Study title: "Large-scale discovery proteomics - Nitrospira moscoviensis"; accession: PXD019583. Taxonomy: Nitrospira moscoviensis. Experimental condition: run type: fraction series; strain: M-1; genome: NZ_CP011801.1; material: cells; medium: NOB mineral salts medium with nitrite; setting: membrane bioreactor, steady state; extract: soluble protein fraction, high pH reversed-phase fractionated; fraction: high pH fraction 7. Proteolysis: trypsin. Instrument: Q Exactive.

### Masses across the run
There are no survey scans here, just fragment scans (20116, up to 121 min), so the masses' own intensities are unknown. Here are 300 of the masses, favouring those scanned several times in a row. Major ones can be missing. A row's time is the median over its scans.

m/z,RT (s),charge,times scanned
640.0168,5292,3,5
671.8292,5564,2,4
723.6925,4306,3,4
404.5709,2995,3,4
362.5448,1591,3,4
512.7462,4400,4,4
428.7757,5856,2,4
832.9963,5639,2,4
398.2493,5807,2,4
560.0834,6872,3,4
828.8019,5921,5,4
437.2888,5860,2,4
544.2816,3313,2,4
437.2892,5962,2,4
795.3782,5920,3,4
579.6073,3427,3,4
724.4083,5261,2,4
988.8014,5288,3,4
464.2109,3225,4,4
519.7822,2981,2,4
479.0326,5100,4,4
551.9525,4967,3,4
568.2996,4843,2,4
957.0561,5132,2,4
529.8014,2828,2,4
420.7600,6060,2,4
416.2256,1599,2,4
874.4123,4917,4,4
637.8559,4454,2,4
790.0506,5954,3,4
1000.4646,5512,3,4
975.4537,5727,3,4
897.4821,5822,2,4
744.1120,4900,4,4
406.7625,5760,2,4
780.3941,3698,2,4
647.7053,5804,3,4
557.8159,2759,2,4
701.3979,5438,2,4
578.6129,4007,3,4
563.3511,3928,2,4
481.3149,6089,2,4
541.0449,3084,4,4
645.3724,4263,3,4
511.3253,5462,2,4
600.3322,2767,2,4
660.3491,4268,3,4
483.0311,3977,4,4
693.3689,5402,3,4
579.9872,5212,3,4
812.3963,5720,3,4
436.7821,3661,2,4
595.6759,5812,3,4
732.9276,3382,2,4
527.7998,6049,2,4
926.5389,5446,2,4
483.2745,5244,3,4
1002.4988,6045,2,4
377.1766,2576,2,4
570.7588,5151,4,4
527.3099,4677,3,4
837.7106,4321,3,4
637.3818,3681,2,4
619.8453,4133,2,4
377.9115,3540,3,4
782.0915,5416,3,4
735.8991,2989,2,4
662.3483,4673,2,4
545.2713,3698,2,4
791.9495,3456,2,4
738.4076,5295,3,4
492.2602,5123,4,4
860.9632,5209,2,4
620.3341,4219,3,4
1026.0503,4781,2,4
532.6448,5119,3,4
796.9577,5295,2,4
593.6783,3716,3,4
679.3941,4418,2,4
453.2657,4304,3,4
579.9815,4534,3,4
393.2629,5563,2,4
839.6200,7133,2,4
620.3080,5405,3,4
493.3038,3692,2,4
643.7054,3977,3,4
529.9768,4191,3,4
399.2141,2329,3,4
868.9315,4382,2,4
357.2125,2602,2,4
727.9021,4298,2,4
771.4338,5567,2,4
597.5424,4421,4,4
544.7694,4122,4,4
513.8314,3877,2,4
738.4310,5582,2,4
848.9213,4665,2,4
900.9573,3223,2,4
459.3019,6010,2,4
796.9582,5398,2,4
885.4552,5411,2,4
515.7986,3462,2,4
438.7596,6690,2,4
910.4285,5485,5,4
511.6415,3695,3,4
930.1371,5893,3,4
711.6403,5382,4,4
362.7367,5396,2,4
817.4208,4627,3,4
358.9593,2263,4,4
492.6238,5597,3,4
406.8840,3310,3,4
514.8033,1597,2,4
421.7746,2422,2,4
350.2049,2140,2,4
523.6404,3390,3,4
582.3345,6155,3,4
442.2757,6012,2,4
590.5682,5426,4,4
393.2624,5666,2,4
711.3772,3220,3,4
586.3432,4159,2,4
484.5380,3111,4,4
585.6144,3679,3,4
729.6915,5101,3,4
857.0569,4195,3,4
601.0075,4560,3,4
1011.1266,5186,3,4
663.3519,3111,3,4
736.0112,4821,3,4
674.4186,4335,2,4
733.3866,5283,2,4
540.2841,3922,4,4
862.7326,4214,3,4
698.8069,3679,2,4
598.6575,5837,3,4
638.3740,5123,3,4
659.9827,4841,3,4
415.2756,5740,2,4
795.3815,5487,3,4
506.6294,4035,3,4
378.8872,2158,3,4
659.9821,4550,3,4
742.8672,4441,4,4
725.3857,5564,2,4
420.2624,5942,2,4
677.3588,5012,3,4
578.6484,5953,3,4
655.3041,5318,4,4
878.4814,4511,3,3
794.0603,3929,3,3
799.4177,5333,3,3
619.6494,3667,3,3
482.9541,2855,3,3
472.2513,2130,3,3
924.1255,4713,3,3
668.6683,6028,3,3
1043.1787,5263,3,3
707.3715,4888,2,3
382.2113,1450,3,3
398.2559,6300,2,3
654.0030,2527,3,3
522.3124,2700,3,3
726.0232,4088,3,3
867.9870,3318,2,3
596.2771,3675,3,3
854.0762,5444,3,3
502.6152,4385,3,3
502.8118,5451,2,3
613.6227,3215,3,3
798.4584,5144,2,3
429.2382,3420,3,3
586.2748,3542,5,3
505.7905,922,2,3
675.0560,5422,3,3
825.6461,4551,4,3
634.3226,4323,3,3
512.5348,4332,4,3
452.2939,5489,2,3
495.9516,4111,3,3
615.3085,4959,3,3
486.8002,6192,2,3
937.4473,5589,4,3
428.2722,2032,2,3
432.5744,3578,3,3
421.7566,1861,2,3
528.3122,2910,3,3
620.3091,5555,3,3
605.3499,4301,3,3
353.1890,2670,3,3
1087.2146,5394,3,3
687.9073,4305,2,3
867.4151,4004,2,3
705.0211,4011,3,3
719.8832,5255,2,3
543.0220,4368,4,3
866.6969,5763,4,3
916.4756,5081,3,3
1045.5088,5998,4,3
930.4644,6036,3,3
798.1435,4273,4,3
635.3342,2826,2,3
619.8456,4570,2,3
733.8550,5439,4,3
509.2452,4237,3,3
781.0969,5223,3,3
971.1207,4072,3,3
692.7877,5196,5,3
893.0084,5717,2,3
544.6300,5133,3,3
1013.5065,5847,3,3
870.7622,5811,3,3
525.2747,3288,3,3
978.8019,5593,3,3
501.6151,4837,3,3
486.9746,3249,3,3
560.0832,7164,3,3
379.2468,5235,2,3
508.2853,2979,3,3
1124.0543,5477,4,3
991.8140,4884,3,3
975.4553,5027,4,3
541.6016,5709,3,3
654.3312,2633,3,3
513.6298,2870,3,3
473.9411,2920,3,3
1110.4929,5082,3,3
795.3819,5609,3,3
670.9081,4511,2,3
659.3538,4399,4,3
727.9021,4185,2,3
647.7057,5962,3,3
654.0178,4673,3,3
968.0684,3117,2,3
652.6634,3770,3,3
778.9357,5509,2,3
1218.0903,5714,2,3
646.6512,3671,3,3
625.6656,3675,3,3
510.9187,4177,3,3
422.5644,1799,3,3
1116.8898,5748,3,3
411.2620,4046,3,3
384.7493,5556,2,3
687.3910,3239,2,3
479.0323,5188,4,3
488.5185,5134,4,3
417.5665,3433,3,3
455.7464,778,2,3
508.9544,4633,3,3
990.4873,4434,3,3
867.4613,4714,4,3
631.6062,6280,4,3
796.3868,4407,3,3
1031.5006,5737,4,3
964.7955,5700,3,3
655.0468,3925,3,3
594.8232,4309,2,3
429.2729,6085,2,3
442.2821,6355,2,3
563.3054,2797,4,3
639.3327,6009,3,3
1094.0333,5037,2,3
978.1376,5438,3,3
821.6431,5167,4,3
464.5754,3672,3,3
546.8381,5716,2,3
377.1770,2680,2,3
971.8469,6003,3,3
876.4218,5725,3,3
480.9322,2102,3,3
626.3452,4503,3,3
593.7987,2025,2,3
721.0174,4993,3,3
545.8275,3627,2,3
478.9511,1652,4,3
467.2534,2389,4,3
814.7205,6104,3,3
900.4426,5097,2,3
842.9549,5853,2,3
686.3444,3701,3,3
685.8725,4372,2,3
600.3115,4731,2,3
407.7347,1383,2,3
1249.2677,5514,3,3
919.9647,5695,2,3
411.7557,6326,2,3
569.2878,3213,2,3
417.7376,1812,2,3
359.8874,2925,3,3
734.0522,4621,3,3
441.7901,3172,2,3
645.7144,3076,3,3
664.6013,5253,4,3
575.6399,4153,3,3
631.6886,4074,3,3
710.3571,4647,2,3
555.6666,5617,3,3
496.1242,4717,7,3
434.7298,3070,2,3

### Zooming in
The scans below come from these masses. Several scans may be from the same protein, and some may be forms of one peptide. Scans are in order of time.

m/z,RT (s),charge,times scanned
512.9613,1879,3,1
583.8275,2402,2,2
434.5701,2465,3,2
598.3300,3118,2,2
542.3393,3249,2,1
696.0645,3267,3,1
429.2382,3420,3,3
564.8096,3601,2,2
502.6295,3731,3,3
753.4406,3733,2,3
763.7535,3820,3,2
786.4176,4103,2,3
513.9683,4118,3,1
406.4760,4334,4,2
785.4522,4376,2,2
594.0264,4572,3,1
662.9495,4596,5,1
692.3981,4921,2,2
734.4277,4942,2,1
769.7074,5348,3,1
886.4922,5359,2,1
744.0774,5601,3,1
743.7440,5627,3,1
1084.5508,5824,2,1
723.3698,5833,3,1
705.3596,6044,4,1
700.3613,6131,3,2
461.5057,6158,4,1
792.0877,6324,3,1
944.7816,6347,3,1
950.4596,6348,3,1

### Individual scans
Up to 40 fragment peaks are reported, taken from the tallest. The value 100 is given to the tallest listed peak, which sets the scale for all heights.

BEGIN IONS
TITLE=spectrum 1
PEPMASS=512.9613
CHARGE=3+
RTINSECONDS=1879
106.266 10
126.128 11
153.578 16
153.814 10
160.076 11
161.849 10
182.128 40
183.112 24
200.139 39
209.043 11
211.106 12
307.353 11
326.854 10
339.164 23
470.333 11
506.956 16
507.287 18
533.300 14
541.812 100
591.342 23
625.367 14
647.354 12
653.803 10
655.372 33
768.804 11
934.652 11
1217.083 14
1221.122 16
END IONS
Proposed peptide: QVQVPGFRPGKAPR, 0.90
Source protein: Trigger factor (tig, A0A0K2G6S9)
Labelled peaks: y6 at 625.367; y10(2+) at 541.812; y11(2+) at 591.342; y12(2+) at 655.372; y10-17(2+) at 533.300; b2-17 at 211.106; b3-17 at 339.164; a2 at 200.139; precursor-18(3+) at 506.956; precursor-17(3+) at 507.287

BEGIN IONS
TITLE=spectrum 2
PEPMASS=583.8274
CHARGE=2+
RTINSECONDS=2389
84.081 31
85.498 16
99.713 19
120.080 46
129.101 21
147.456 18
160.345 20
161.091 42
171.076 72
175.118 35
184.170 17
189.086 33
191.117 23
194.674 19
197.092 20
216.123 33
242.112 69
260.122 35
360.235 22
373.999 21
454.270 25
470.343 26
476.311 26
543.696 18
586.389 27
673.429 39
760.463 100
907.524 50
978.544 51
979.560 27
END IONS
Proposed peptide: TSAFSSLIGKR, 0.99
Source protein: Putative peptidase (tldD, A0A0K2GAC9)
Labelled peaks: y1 at 175.118; y3 at 360.235; y6 at 673.429; y7 at 760.463; y8 at 907.524; y8(2+) at 454.270; b2 at 189.086; b3 at 260.122; b2-18 at 171.076; b3-18 at 242.112; a2 at 161.091; K-17 immonium at 84.081; F immonium at 120.080

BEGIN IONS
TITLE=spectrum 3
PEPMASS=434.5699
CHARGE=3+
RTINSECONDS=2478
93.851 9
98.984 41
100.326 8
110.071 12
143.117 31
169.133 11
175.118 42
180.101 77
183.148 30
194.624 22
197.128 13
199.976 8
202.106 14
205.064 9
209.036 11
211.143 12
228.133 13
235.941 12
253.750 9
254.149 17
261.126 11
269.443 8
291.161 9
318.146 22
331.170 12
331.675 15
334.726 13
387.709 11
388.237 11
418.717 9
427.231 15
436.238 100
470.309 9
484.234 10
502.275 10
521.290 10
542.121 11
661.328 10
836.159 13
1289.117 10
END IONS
Proposed peptide: LM(ox)GIPLTGN(deam)GRR, 0.98
Source protein: Putative peptidase (tldD, A0A0K2GAC9)
Labelled peaks: y1 at 175.118; y3 at 388.237; y3(2+) at 194.624; y6 at 661.328; y6(2+) at 331.170; y7(2+) at 387.709; y8(2+) at 436.238; y10(2+) at 521.290; b2 at 261.126; b3 at 318.146; y8-18(2+) at 427.231; b2-64 at 197.128; b3-64 at 254.149; int(PLTGN(deam)) at 484.234

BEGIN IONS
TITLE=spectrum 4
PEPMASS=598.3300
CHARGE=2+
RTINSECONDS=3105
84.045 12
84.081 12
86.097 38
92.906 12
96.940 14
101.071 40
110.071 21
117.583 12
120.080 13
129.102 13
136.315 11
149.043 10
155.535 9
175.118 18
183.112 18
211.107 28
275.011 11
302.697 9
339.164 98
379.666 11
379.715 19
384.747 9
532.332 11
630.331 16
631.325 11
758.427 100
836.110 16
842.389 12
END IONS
Proposed peptide: (pyro)-QVQVPGFRPGK, 0.90
Source protein: Trigger factor (tig, A0A0K2G6S9)
Labelled peaks: y7 at 758.427; y7(2+) at 379.715; b2 at 211.107; b3 at 339.164; y1-18 at 129.102; a1 at 84.045; a2 at 183.112; K-17 immonium at 84.081; Q immonium at 101.071; F immonium at 120.080

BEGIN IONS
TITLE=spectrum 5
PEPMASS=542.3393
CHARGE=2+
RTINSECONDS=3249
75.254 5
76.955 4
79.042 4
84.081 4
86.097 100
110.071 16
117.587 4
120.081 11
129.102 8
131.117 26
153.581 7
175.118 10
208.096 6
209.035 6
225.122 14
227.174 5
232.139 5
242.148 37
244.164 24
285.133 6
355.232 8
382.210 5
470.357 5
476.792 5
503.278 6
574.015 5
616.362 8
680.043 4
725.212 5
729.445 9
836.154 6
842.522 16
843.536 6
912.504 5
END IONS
Proposed peptide: LQLLLSTAPK, 0.99
Source protein: DUF5615 domain-containing protein (NITMOv2_1416, A0A0K2GA65)
Labelled peaks: y2 at 244.164; y5 at 503.278; y6 at 616.362; y7 at 729.445; y8 at 842.522; b2 at 242.148; b3 at 355.232; y1-18 at 129.102; y9-18(2+) at 476.792; b2-17 at 225.122; int(LL) at 227.174; K-17 immonium at 84.081; L/I immonium at 86.097

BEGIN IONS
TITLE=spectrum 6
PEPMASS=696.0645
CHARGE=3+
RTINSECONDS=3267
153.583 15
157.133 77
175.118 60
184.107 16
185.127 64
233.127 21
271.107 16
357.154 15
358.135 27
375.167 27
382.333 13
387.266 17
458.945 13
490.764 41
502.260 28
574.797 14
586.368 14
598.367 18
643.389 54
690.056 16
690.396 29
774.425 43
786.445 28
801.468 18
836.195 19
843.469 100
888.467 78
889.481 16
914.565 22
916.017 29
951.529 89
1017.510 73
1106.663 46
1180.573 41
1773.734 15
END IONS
Proposed peptide: ALASVRPLLQGHGGNVELVR, 0.90
Source protein: Rieske domain-containing protein (NITMOv2_1647, A0A088N9K0)
Labelled peaks: y1 at 175.118; y3 at 387.266; y7 at 786.445; y8 at 843.469; y9(2+) at 490.764; y17(2+) at 916.017; y18(2+) at 951.529; b2 at 185.127; b6 at 598.367; b11 at 1106.663; y11-17(2+) at 574.797; a2 at 157.133; precursor-18(3+) at 690.056; precursor-17(3+) at 690.396

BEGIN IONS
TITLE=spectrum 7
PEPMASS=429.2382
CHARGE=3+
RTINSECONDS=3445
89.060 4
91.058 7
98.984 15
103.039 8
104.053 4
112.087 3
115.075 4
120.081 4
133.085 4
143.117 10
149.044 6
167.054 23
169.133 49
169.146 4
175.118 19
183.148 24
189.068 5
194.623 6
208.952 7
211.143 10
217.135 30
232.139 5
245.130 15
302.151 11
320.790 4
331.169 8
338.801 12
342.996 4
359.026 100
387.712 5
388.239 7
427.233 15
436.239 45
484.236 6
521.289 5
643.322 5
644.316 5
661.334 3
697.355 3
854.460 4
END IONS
Compared with scan 3, the neutral mass is about 16.00 Da lighter. The peaks in common include that scan's y1, y3, y3(2+), y6, y6(2+), y7(2+), y8(2+) and y10(2+). Shifted by that mass: scan 3's b2 to 245.130, b3 to 302.151.
Proposed peptide: LMGIPLTGN(deam)GRR, 0.98
Source protein: Putative peptidase (tldD, A0A0K2GAC9)
Labelled peaks: y1 at 175.118; y3 at 388.239; y3(2+) at 194.623; y6 at 661.334; y6(2+) at 331.169; y7(2+) at 387.712; y8(2+) at 436.239; y10(2+) at 521.289; b2 at 245.130; b3 at 302.151; y6-18 at 643.322; y8-18(2+) at 427.233; a2 at 217.135; int(PLTGN(deam)) at 484.236; M immonium at 104.053; R-17 immonium at 112.087

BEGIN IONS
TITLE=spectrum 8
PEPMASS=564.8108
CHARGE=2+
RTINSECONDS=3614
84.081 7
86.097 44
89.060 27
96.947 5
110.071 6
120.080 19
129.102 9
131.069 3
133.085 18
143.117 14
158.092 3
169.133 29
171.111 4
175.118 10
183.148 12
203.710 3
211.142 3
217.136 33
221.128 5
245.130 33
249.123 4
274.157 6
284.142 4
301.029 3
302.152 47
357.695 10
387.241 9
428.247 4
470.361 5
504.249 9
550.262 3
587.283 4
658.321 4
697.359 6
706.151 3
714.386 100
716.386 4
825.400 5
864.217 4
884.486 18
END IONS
Against scan 7, this peptide measures about 157.09 Da lighter. Shared peaks include that scan's b2, b3 and y1. Shifted by that mass, divided by the ion's charge: that scan's y6 to 504.249 (y5 here), y8(2+) to 357.695 (y7(2+) here).
Proposed peptide: LMGIPLTGNGR, 0.99
Source protein: Putative peptidase (tldD, A0A0K2GAC9)
Labelled peaks: y1 at 175.118; y5 at 504.249; y7 at 714.386; y7(2+) at 357.695; y9 at 884.486; b2 at 245.130; b3 at 302.152; y1-17 at 158.092; y7-17 at 697.359; b3-18 at 284.142; a2 at 217.136; a3 at 274.157; int(GI-28) at 143.117; int(GI) at 171.111; int(IP-28) at 183.148; int(IP) at 211.142; L/I immonium at 86.097

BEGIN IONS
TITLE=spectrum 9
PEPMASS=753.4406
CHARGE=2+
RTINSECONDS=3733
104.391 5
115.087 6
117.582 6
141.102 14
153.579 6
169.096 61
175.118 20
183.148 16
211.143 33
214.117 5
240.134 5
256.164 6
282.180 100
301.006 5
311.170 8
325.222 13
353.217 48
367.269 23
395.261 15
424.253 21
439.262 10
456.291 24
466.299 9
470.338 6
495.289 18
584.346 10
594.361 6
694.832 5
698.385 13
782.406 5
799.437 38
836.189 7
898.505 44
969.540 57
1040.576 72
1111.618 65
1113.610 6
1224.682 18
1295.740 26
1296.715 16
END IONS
Proposed peptide: IPALAAAVTNQPAIR, 0.99
Source protein: Daunorubicin/doxorubicin resistance ATP-binding protein DrrA (drrA, A0A0K2G7I3)
Labelled peaks: y1 at 175.118; y4 at 456.291; y5 at 584.346; y6 at 698.385; y7 at 799.437; y8 at 898.505; y9 at 969.540; y10 at 1040.576; y11 at 1111.618; y12 at 1224.682; y13 at 1295.740; b2 at 211.143; b3 at 282.180; b4 at 395.261; b5 at 466.299; y4-17 at 439.262; y7-17 at 782.406; a2 at 183.148; a4 at 367.269; int(PA-28) at 141.102; int(PA) at 169.096; int(AAA) at 214.117; int(ALA) at 256.164; int(PALA) at 353.217; int(PALAA) at 424.253; int(PALAAA) at 495.289

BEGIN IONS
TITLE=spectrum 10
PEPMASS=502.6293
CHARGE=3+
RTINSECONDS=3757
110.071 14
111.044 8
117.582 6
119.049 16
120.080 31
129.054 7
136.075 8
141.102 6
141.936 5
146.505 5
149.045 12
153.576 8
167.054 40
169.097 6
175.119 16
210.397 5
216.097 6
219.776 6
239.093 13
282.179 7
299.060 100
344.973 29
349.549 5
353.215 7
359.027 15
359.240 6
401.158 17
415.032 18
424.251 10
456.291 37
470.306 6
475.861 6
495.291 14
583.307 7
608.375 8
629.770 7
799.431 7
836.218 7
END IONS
Same neutral mass as scan 9, in a different charge state and at about the same time. Recurring here: scan 9's b3, y1, y4 and y7.
Proposed peptide: IPALAAAVTNQPAIR, 0.90
Source protein: Daunorubicin/doxorubicin resistance ATP-binding protein DrrA (drrA, A0A0K2G7I3)
Labelled peaks: y1 at 175.119; y3 at 359.240; y4 at 456.291; y7 at 799.431; b3 at 282.179; b7 at 608.375

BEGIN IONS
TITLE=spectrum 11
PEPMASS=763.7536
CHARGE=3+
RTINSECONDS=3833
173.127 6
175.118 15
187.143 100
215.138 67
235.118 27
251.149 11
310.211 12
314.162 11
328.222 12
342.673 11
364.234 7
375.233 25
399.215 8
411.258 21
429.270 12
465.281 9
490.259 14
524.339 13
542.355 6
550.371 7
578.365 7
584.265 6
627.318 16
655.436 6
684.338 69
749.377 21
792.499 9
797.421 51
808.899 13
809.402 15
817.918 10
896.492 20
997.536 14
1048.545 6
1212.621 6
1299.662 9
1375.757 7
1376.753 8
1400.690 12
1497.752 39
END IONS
Proposed peptide: TLITLLHPTSGSATVLGHDTVR, 0.99
Source protein: Daunorubicin/doxorubicin resistance ATP-binding protein DrrA (drrA, A0A0K2G7I3)
Labelled peaks: y1 at 175.118; y3 at 375.233; y4 at 490.259; y5 at 627.318; y5(2+) at 314.162; y6 at 684.338; y6(2+) at 342.673; y7 at 797.421; y7(2+) at 399.215; y8 at 896.492; y9 at 997.536; y12 at 1212.621; y13 at 1299.662; y14 at 1400.690; y15 at 1497.752; y15(2+) at 749.377; y16(2+) at 817.918; b2 at 215.138; b3 at 328.222; b4 at 429.270; b5 at 542.355; b6 at 655.436; b7 at 792.499; y16-18(2+) at 808.899; y16-17(2+) at 809.402; b3-18 at 310.211; b4-18 at 411.258; b5-18 at 524.339; b14-18 at 1375.757; a2 at 187.143; int(HP) at 235.118; int(LH) at 251.149; int(LLH) at 364.234; int(TLLH) at 465.281; b14-18 M+1 at 1376.753

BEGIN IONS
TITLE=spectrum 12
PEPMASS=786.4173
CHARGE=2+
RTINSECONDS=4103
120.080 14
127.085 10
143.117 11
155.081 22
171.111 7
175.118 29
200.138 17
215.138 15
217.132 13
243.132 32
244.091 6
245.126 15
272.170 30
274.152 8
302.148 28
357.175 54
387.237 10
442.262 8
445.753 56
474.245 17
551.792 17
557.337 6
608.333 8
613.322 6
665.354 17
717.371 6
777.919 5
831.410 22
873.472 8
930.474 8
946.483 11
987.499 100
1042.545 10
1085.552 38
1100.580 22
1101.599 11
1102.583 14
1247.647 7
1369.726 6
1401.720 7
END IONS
Proposed peptide: AVGPFIGVNC(cam)TAIPR, 0.99
Source protein: Acetoacetate metabolism regulatory protein AtoC (atoC, A0A0K2GF92)
Labelled peaks: y1 at 175.118; y2 at 272.170; y5 at 557.337; y6 at 717.371; y7 at 831.410; y8 at 930.474; y9 at 987.499; y10 at 1100.580; y11 at 1247.647; y13 at 1401.720; b2 at 171.111; a2 at 143.117; a3 at 200.138; int(GPF) at 302.148; F immonium at 120.080

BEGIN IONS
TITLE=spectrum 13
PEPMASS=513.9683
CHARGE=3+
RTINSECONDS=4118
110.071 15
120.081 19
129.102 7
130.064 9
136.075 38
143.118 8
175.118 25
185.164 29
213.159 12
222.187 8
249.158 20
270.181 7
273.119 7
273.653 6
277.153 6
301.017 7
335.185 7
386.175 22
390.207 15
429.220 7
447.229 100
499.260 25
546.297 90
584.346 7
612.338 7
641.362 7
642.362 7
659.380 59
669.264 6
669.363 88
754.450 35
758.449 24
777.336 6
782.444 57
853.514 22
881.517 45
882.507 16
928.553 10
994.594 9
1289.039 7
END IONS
Proposed peptide: RGGDLIGIVLVGSGAR, 0.99
Source protein: Polymerase nucleotidyl transferase domain-containing protein (NITMOv2_1696, A0A0K2GAX1)
Labelled peaks: y1 at 175.118; y4 at 390.207; y5 at 447.229; y6 at 546.297; y6(2+) at 273.653; y7 at 659.380; y8 at 758.449; y10 at 928.553; b4 at 386.175; b5 at 499.260; b6 at 612.338; b7 at 669.363; b7(2+) at 335.185; b8 at 782.444; b9 at 881.517; b10 at 994.594; y5-18 at 429.220; y9-18 at 853.514; a6 at 584.346; a8 at 754.450; int(IV-28) at 185.164; int(IV) at 213.159; int(GIV) at 270.181; int(GSGA) at 273.119

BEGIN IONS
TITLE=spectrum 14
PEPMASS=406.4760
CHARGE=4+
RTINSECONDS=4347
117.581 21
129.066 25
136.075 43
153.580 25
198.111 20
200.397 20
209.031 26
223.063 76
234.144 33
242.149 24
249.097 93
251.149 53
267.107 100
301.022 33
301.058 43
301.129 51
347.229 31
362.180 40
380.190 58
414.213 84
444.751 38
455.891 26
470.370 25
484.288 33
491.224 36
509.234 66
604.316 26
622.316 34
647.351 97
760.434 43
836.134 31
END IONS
Proposed peptide: EHLELLGALYHLSK, 0.99
Source protein: Daunorubicin/doxorubicin resistance ATP-binding protein DrrA (drrA, A0A0K2G7I3)
Labelled peaks: y2 at 234.144; y3 at 347.229; y4 at 484.288; y5 at 647.351; y6 at 760.434; y8(2+) at 444.751; b2 at 267.107; b3 at 380.190; b4 at 509.234; b5 at 622.316; b2-18 at 249.097; b3-18 at 362.180; b4-18 at 491.224; b5-18 at 604.316; int(GA) at 129.066; int(LGA) at 242.149; int(HL) at 251.149; int(YH) at 301.129; int(LYH) at 414.213; Y immonium at 136.075

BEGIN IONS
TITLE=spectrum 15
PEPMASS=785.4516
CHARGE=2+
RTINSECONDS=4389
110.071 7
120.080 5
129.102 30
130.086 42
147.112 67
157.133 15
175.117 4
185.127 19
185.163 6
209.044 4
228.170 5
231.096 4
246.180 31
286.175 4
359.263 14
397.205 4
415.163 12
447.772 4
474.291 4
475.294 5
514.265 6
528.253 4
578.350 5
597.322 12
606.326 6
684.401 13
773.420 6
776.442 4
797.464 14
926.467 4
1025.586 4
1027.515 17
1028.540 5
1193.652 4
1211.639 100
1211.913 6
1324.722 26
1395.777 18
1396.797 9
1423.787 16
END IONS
Proposed peptide: LATELRLPMADLVK, 0.99
Source protein: Trigger factor (tig, A0A0K2G6S9)
Labelled peaks: y1 at 147.112; y2 at 246.180; y3 at 359.263; y4 at 474.291; y7 at 773.420; y10(2+) at 578.350; b2 at 185.127; b3 at 286.175; b6 at 684.401; b8(2+) at 447.772; b9 at 1025.586; b11 at 1211.639; b11(2+) at 606.326; b12 at 1324.722; b13 at 1423.787; y1-18 at 129.102; y1-17 at 130.086; y2-18 at 228.170; b4-18 at 397.205; b11-18(2+) at 597.322; a2 at 157.133; precursor-18(2+) at 776.442; int(TE) at 231.096; int(PMAD) at 415.163

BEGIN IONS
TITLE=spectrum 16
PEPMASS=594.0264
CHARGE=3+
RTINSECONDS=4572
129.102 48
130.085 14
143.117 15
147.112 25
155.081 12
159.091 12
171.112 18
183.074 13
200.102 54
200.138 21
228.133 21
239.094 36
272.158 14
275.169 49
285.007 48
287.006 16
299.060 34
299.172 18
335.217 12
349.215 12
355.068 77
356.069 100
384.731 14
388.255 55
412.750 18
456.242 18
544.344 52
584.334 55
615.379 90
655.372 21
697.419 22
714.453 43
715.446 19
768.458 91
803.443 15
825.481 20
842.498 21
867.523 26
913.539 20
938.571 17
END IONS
Proposed peptide: IAKGDVLAVAQVAGVLGAK, 0.99
Source protein: Cyclic pyranopterin monophosphate synthase (moaC, A0A0K2GAF4)
Labelled peaks: y1 at 147.112; y3 at 275.169; y4 at 388.255; y6 at 544.344; y7 at 615.379; y8 at 714.453; y9 at 842.498; y10 at 913.539; b6 at 584.334; b7 at 697.419; b7(2+) at 349.215; b8 at 768.458; b8(2+) at 384.731; b9 at 867.523; b10 at 938.571; y1-18 at 129.102; y1-17 at 130.085; y2-18 at 200.138; y9-17 at 825.481; int(AV-28) at 143.117; int(AV) at 171.112; int(AQ) at 200.102; int(QV) at 228.133; int(VAQ) at 299.172

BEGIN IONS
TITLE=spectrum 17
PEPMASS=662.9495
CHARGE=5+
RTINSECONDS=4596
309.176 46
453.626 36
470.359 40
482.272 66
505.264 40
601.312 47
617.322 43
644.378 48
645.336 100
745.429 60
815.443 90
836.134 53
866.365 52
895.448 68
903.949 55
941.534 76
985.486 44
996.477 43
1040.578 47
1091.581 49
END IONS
Proposed peptide: LRPDYIGFGPIFKPGSKEDHDPVTGIEGLR, 0.60
Source protein: Thiamine-phosphate synthase (thiE, A0A0K2GC15), if the peptide is right
Labelled peaks: y6 at 644.378; y7 at 745.429; y9 at 941.534; y17(2+) at 903.949; b4 at 482.272; b5 at 645.336; b7 at 815.443; y17-17(2+) at 895.448

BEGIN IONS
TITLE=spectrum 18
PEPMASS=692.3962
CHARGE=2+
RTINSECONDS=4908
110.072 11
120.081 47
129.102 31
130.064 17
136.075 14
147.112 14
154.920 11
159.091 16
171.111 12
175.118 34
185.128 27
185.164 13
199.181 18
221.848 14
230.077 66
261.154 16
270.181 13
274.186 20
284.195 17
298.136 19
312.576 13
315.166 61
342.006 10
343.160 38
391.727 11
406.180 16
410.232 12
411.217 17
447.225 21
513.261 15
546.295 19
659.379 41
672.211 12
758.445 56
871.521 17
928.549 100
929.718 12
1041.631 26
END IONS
Against scan 13, this peptide measures about 156.11 Da lighter. Recurring here: that scan's y1, y5, y6, y7, y8 and y10. Moved by the same mass: that scan's b4 to 230.077 (b3 here), b5 to 343.160 (b4 here), b7 to 513.261 (b6 here).
Proposed peptide: GGDLIGIVLVGSGAR, 0.99
Source protein: Polymerase nucleotidyl transferase domain-containing protein (NITMOv2_1696, A0A0K2GAX1)
Labelled peaks: y1 at 175.118; y5 at 447.225; y6 at 546.295; y7 at 659.379; y8 at 758.445; y9 at 871.521; y10 at 928.549; y11 at 1041.631; b3 at 230.077; b4 at 343.160; b6 at 513.261; a4 at 315.166; int(IG) at 171.111; int(GIV) at 270.181; int(LIG) at 284.195

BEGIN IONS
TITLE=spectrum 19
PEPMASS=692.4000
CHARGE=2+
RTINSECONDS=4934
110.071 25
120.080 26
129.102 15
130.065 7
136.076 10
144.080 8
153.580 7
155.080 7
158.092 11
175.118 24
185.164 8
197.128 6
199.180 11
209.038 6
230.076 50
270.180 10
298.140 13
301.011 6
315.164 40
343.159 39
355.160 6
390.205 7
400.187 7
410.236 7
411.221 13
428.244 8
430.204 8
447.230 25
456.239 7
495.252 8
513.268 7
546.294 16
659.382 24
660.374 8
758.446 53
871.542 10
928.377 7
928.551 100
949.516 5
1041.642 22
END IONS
Same precursor as scan 18 and at about the same time. The peaks in common include that scan's b6, y1, y5, y6, y7, y8, y10 and y11.
Proposed peptide: GGDLIGIVLVGSGAR, 0.99
Source protein: Polymerase nucleotidyl transferase domain-containing protein (NITMOv2_1696, A0A0K2GAX1)
Labelled peaks: y1 at 175.118; y4 at 390.205; y5 at 447.230; y6 at 546.294; y7 at 659.382; y8 at 758.446; y9 at 871.542; y10 at 928.551; y11 at 1041.642; b3 at 230.076; b4 at 343.159; b5 at 456.239; b6 at 513.268; y1-17 at 158.092; y5-17 at 430.204; b6-18 at 495.252; a4 at 315.164; int(GIV) at 270.180

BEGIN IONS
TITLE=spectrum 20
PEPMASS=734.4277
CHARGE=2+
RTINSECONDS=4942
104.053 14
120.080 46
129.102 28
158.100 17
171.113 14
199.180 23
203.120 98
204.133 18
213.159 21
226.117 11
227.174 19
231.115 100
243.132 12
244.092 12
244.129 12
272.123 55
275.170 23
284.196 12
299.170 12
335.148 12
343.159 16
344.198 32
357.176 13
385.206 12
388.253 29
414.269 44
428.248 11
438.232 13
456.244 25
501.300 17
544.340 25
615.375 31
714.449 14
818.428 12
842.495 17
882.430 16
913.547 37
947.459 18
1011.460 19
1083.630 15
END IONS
Compared with scan 16, this peptide measures about 312.22 Da lighter. Recurring here: that scan's y3, y4, y6, y7, y8, y9 and y10. Moved by the same mass: that scan's b6 to 272.123 (b3 here), b7 to 385.206 (b4 here), b8 to 456.244 (b5 here).
Proposed peptide: GDVLAVAQVAGVLGAK, 0.99
Source protein: Cyclic pyranopterin monophosphate synthase (moaC, A0A0K2GAF4)
Labelled peaks: y3 at 275.170; y4 at 388.253; y6 at 544.340; y7 at 615.375; y8 at 714.449; y9 at 842.495; y10 at 913.547; y12 at 1083.630; b3 at 272.123; b4 at 385.206; b5 at 456.244; y1-18 at 129.102; b5-18 at 438.232; a3 at 244.129; a5 at 428.248; int(VLA) at 284.196; int(VAQ) at 299.170
Looks chimeric with: MVLLEFSM(ox)SPLGK, 2+, precursor 734.38. Ions: y2 at 204.133; b2 at 231.115; b3 at 344.198; y4 at 414.269; y5 at 501.300; y8 at 882.430

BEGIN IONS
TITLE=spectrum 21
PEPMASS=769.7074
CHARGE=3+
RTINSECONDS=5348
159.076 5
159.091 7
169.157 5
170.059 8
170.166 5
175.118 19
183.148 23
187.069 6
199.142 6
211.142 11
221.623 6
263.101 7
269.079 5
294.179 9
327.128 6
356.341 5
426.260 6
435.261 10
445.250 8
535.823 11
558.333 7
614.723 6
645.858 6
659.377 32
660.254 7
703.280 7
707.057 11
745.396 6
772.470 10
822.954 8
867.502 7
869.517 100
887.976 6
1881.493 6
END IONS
Proposed peptide: MNWNNTQFDSSLPITIQAAR, 0.90
Source protein: Protein argonaute (NITMOv2_3729, A0A0K2GGQ5)
Labelled peaks: y1 at 175.118; y4 at 445.250; y5 at 558.333; y6 at 659.377; y7 at 772.470; y8 at 869.517; y8(2+) at 435.261; b5 at 660.254; y8-18(2+) at 426.260; int(LP-28) at 183.148; int(LP) at 211.142; int(FD) at 263.101; W immonium at 159.091

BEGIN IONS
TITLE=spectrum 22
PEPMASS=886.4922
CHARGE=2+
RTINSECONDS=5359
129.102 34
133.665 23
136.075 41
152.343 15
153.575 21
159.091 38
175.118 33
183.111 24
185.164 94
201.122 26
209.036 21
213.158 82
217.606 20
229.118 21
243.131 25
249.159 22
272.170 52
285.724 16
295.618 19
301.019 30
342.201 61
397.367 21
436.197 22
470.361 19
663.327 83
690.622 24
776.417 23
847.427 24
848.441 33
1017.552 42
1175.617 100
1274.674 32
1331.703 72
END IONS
Proposed peptide: VLEVGVGTGLALPMYPR, 0.99
Source protein: Phosphatidylethanolamine N-methyltransferase (pmtA, A0A0K2G7A6)
Labelled peaks: y1 at 175.118; y2 at 272.170; y5 at 663.327; y9 at 1017.552; y11 at 1175.617; y12 at 1274.674; y13 at 1331.703; b2 at 213.158; b3 at 342.201; a2 at 185.164; int(EV-28) at 201.122; int(EV) at 229.118; int(LE) at 243.131; Y immonium at 136.075

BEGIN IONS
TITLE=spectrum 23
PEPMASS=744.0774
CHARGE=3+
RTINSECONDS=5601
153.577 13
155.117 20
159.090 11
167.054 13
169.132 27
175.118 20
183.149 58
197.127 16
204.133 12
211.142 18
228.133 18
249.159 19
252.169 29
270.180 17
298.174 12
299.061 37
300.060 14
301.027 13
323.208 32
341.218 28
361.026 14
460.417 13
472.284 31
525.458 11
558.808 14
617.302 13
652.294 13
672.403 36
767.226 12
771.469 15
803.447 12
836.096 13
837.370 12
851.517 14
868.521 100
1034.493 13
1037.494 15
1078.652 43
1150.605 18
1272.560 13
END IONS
Proposed peptide: LYEQTFAAGAVPIPVTVPSIR as its M+1 isotope, 0.90
Source protein: SGNH hydrolase-type esterase domain-containing protein (NITMOv2_1692, A0A0K2GBX5)
Labelled peaks: y1 at 175.118; y4 at 472.284; y6 at 672.403; y7 at 771.469; y8 at 868.521; y10 at 1078.652; y4-17(2+) at 228.133; b10-18 at 1034.493; a2 at 249.159; int(PVT) at 298.174

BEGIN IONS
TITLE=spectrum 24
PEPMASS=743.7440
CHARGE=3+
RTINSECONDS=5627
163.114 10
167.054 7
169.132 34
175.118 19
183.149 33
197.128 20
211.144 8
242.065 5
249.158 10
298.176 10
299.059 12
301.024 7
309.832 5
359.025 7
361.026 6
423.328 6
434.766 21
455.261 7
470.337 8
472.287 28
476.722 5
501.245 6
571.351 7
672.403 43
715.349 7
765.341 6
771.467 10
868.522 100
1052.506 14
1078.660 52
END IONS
Proposed peptide: LYEQTFAAGAVPIPVTVPSIR, 0.90
Source protein: SGNH hydrolase-type esterase domain-containing protein (NITMOv2_1692, A0A0K2GBX5)
Labelled peaks: y1 at 175.118; y4 at 472.287; y5 at 571.351; y6 at 672.403; y7 at 771.467; y8 at 868.522; y8(2+) at 434.766; y10 at 1078.660; b10 at 1052.506; y4-17 at 455.261; b6-17 at 765.341; a2 at 249.158; int(VP-28) at 169.132; int(PI-28) at 183.149; int(VP) at 197.128; int(PI) at 211.144; int(PVT) at 298.176

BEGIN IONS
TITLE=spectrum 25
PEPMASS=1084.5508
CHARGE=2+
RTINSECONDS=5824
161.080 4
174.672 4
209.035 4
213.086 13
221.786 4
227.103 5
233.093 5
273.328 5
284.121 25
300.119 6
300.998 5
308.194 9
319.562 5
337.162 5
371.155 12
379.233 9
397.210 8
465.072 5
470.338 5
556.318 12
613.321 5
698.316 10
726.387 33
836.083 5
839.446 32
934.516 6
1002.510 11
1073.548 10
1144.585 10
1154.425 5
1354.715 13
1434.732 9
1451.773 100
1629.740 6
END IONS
Proposed peptide: TMSPDALPPLAAYPWPGNIR as its M+1 isotope, 0.90
Source protein: Transcriptional regulatory protein ZraR (zraR, A0A0K2GBJ1)
Labelled peaks: y5 at 556.318; y7 at 839.446; y8 at 1002.510; y9 at 1073.548; y10 at 1144.585; y12 at 1354.715; y13 at 1451.773; y13(2+) at 726.387; b2 at 233.093; b7-18 at 698.316; int(PD) at 213.086; int(PDA) at 284.121; int(SPD) at 300.119; int(LPP) at 308.194; int(SPDA) at 371.155; int(ALPP) at 379.233

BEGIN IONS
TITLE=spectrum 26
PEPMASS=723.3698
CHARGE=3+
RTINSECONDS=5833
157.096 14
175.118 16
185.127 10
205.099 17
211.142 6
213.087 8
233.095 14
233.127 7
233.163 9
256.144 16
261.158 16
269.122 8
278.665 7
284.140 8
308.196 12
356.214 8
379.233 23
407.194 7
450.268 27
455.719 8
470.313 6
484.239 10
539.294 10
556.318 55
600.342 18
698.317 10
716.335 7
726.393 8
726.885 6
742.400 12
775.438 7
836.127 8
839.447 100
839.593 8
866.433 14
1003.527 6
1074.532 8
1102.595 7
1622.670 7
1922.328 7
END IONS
Proposed peptide: TMSPDALPPLAAYPWPGNIR as its M+1 isotope, 0.90
Source protein: Transcriptional regulatory protein ZraR (zraR, A0A0K2GBJ1)
Labelled peaks: y1 at 175.118; y5 at 556.318; y5(2+) at 278.665; y6 at 742.400; y7 at 839.447; y13(2+) at 726.393; b2 at 233.095; b7 at 716.335; y5-17 at 539.294; b7-18 at 698.317; a2 at 205.099; int(AL) at 185.127; int(LP) at 211.142; int(PD) at 213.087; int(PW-28) at 256.144; int(PGN) at 269.122; int(PW) at 284.140; int(LPP) at 308.196; int(ALPP) at 379.233; int(PPLAA) at 450.268

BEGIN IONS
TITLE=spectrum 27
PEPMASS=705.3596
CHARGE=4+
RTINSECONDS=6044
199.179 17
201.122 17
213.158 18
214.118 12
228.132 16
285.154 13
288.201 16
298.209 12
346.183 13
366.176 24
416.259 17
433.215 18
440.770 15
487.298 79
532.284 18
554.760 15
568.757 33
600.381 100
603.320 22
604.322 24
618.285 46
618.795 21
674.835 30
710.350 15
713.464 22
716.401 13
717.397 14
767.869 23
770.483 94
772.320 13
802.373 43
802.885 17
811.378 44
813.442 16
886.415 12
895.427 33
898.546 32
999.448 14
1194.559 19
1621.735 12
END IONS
Proposed peptide: DLHQYDINHVIADSPAMQGLLAQIR, 0.99
Source protein: Acetoacetate metabolism regulatory protein AtoC (atoC, A0A0K2GF92)
Labelled peaks: y2 at 288.201; y3 at 416.259; y4 at 487.298; y5 at 600.381; y6 at 713.464; y7 at 770.483; y8 at 898.546; b3 at 366.176; b6 at 772.320; b8 at 999.448; b9(2+) at 568.757; b10(2+) at 618.285; b11(2+) at 674.835; b12(2+) at 710.350; b13(2+) at 767.869; b14 at 1621.735; b14(2+) at 811.378; b16(2+) at 895.427; b14-18(2+) at 802.373; b16-18(2+) at 886.415; a2 at 201.122; int(VI) at 213.158; int(IN) at 228.132; int(LLA) at 298.209

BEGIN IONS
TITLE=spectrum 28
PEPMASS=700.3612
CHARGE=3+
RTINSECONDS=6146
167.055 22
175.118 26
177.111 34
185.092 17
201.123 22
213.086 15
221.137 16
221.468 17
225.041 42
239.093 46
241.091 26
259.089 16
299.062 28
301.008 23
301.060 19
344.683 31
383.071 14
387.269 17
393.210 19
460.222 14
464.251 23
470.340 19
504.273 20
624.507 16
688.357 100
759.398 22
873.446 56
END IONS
Proposed peptide: EPALADLAGQFLNAPSLSER, 0.90
Source protein: Polymerase nucleotidyl transferase domain-containing protein (NITMOv2_1696, A0A0K2GAX1)
Labelled peaks: y1 at 175.118; y4 at 504.273; y6 at 688.357; y6(2+) at 344.683; y7 at 759.398; y8 at 873.446; b4-18 at 393.210; b5-18 at 464.251; int(PS) at 185.092; int(SL) at 201.123

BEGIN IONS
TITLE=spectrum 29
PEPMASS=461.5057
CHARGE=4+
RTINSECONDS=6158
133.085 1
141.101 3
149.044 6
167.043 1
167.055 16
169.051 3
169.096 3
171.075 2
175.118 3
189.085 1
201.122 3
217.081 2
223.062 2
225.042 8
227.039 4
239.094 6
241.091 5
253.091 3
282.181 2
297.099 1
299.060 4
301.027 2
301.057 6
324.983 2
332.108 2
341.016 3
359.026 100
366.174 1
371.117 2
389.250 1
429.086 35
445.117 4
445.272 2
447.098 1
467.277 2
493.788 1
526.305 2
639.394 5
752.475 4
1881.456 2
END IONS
Proposed peptide: TDDLPALIDHILHTLR, 0.90
Source protein: Transcriptional regulatory protein ZraR (zraR, A0A0K2GBJ1)
Labelled peaks: y1 at 175.118; y3 at 389.250; y4 at 526.305; y5 at 639.394; y6 at 752.475; y7(2+) at 445.272; b2 at 217.081; b3 at 332.108; a2 at 189.085

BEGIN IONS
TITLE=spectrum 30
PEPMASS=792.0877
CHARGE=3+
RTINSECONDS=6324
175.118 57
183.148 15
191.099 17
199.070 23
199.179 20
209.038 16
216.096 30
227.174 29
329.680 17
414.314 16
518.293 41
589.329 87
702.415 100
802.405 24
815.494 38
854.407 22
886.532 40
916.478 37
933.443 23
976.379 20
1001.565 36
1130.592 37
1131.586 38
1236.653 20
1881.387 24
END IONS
Proposed peptide: ILLM(ox)GGSVESQLEDALLALTER, 0.99
Source protein: Phosphate-specific transport system accessory protein PhoU (phoU, A0A0K2GJG8)
Labelled peaks: y1 at 175.118; y4 at 518.293; y5 at 589.329; y6 at 702.415; y7 at 815.494; y8 at 886.532; y9 at 1001.565; y10 at 1130.592; b2 at 227.174; b9 at 916.478; b11 at 1131.586; a2 at 199.179; int(SQ) at 216.096

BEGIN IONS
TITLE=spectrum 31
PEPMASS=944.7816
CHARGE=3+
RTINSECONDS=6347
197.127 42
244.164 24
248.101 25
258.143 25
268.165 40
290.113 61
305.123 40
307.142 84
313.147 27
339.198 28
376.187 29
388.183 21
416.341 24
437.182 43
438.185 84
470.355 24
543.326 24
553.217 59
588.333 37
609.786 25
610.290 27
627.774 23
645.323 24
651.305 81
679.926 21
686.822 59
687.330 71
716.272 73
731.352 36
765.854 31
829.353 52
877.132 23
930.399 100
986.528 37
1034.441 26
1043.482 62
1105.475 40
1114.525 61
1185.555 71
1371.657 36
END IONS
Proposed peptide: TTGQTGVEMEALTAASVAALTIYDMC(cam)K, 0.99
Source protein: Cyclic pyranopterin monophosphate synthase (moaC, A0A0K2GAF4)
Labelled peaks: y2 at 307.142; y3 at 438.185; y4 at 553.217; y5 at 716.272; y6 at 829.353; y7 at 930.399; y8 at 1043.482; y9 at 1114.525; y10 at 1185.555; y12 at 1371.657; b4 at 388.183; b7 at 645.323; b10 at 1034.441; b11 at 1105.475; y2-17 at 290.113; int(TGV) at 258.143

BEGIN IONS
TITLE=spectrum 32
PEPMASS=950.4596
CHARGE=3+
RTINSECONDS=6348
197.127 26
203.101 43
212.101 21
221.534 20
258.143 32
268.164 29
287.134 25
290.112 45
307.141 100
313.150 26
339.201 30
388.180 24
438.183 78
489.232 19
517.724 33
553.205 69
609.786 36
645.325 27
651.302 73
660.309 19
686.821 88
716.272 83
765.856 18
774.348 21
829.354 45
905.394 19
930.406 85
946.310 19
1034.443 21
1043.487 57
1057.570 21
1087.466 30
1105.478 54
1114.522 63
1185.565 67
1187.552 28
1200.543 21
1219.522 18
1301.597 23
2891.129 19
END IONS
Proposed peptide: TTGQTGVEM(ox)EALTAASVAALTIYDMC(cam)K as its M+1 isotope, 0.90
Source protein: Cyclic pyranopterin monophosphate synthase (moaC, A0A0K2GAF4)
Labelled peaks: y2 at 307.141; y3 at 438.183; y4 at 553.205; y5 at 716.272; y6 at 829.354; y7 at 930.406; y8 at 1043.487; y9 at 1114.522; y10 at 1185.565; b2 at 203.101; b4 at 388.180; b5 at 489.232; b7 at 645.325; b8 at 774.348; y2-17 at 290.112; int(TGV) at 258.143; int(TGQ) at 287.134

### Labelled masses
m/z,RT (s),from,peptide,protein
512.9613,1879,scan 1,QVQVPGFRPGKAPR,tig
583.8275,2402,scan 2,TSAFSSLIGKR,tldD
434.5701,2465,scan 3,LM(ox)GIPLTGN(deam)GRR,tldD
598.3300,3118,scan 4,(pyro)-QVQVPGFRPGK,tig
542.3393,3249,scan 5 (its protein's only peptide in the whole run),LQLLLSTAPK,DUF5615 domain-containing protein (A0A0K2GA65) (rests on one peptide)
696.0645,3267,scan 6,ALASVRPLLQGHGGNVELVR,Rieske domain-containing protein (A0A088N9K0)
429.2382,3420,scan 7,LMGIPLTGN(deam)GRR,tldD
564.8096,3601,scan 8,LMGIPLTGNGR,tldD
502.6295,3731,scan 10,IPALAAAVTNQPAIR,drrA
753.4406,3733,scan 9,IPALAAAVTNQPAIR,drrA
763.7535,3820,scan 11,TLITLLHPTSGSATVLGHDTVR,drrA
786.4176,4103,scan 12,AVGPFIGVNC(cam)TAIPR,atoC
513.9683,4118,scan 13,RGGDLIGIVLVGSGAR,Polymerase nucleotidyl transferase domain-containing protein (A0A0K2GAX1)
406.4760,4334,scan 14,EHLELLGALYHLSK,drrA
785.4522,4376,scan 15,LATELRLPMADLVK,tig
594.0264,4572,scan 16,IAKGDVLAVAQVAGVLGAK,moaC
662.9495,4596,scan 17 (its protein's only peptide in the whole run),LRPDYIGFGPIFKPGSKEDHDPVTGIEGLR (uncertain),"thiE, if the peptide is right (rests on one peptide)"
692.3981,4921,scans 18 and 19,GGDLIGIVLVGSGAR,Polymerase nucleotidyl transferase domain-containing protein (A0A0K2GAX1)
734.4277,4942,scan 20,GDVLAVAQVAGVLGAK,moaC
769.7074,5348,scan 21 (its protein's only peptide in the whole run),MNWNNTQFDSSLPITIQAAR,Protein argonaute (A0A0K2GGQ5) (rests on one peptide)
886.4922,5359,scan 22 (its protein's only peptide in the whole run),VLEVGVGTGLALPMYPR,pmtA (rests on one peptide)
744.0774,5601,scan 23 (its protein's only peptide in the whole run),LYEQTFAAGAVPIPVTVPSIR as its M+1 isotope,SGNH hydrolase-type esterase domain-containing protein (A0A0K2GBX5) (rests on one peptide)
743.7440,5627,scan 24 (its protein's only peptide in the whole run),LYEQTFAAGAVPIPVTVPSIR,SGNH hydrolase-type esterase domain-containing protein (A0A0K2GBX5) (rests on one peptide)
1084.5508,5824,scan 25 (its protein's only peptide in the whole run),TMSPDALPPLAAYPWPGNIR as its M+1 isotope,zraR (rests on one peptide)
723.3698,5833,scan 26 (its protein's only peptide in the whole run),TMSPDALPPLAAYPWPGNIR as its M+1 isotope,zraR (rests on one peptide)
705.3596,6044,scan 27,DLHQYDINHVIADSPAMQGLLAQIR,atoC
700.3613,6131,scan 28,EPALADLAGQFLNAPSLSER,Polymerase nucleotidyl transferase domain-containing protein (A0A0K2GAX1)
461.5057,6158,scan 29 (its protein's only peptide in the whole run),TDDLPALIDHILHTLR,zraR (rests on one peptide)
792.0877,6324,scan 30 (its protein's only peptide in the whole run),ILLM(ox)GGSVESQLEDALLALTER,phoU (rests on one peptide)
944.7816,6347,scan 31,TTGQTGVEMEALTAASVAALTIYDMC(cam)K,moaC
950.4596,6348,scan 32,TTGQTGVEM(ox)EALTAASVAALTIYDMC(cam)K as its M+1 isotope,moaC

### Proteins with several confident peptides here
- Scans 1, 4 and 15: 3 peptides of Trigger factor (tig, A0A0K2G6S9). These scans cover residues 40-53 and 393-406 of its 440 residues.
- Scans 2, 3, 7 and 8: 3 peptides of Putative peptidase (tldD, A0A0K2GAC9). These scans cover residues 290-300 and 353-364 of its 494 residues.
- Scans 9, 10, 11 and 14: 3 peptides of Daunorubicin/doxorubicin resistance ATP-binding protein DrrA (drrA, A0A0K2G7I3). These scans cover residues 51-72, 98-111 and 243-257 of its 322 residues.
- Scans 12 and 27: 2 peptides of Acetoacetate metabolism regulatory protein AtoC (atoC, A0A0K2GF92). These scans cover residues 134-158 and 192-206 of its 463 residues.
- Scans 13, 18, 19 and 28: 3 peptides of Polymerase nucleotidyl transferase domain-containing protein (NITMOv2_1696, A0A0K2GAX1). These scans cover residues 51-66 and 219-238 of its 260 residues.
- Scans 16, 20, 31 and 32: 3 peptides of Cyclic pyranopterin monophosphate synthase (moaC, A0A0K2GAF4). These scans cover residues 49-67 and 110-136 of its 170 residues.
- Scans 25, 26 and 29: 2 peptides of Transcriptional regulatory protein ZraR (zraR, A0A0K2GBJ1). These scans cover residues 316-331 and 339-358 of its 445 residues.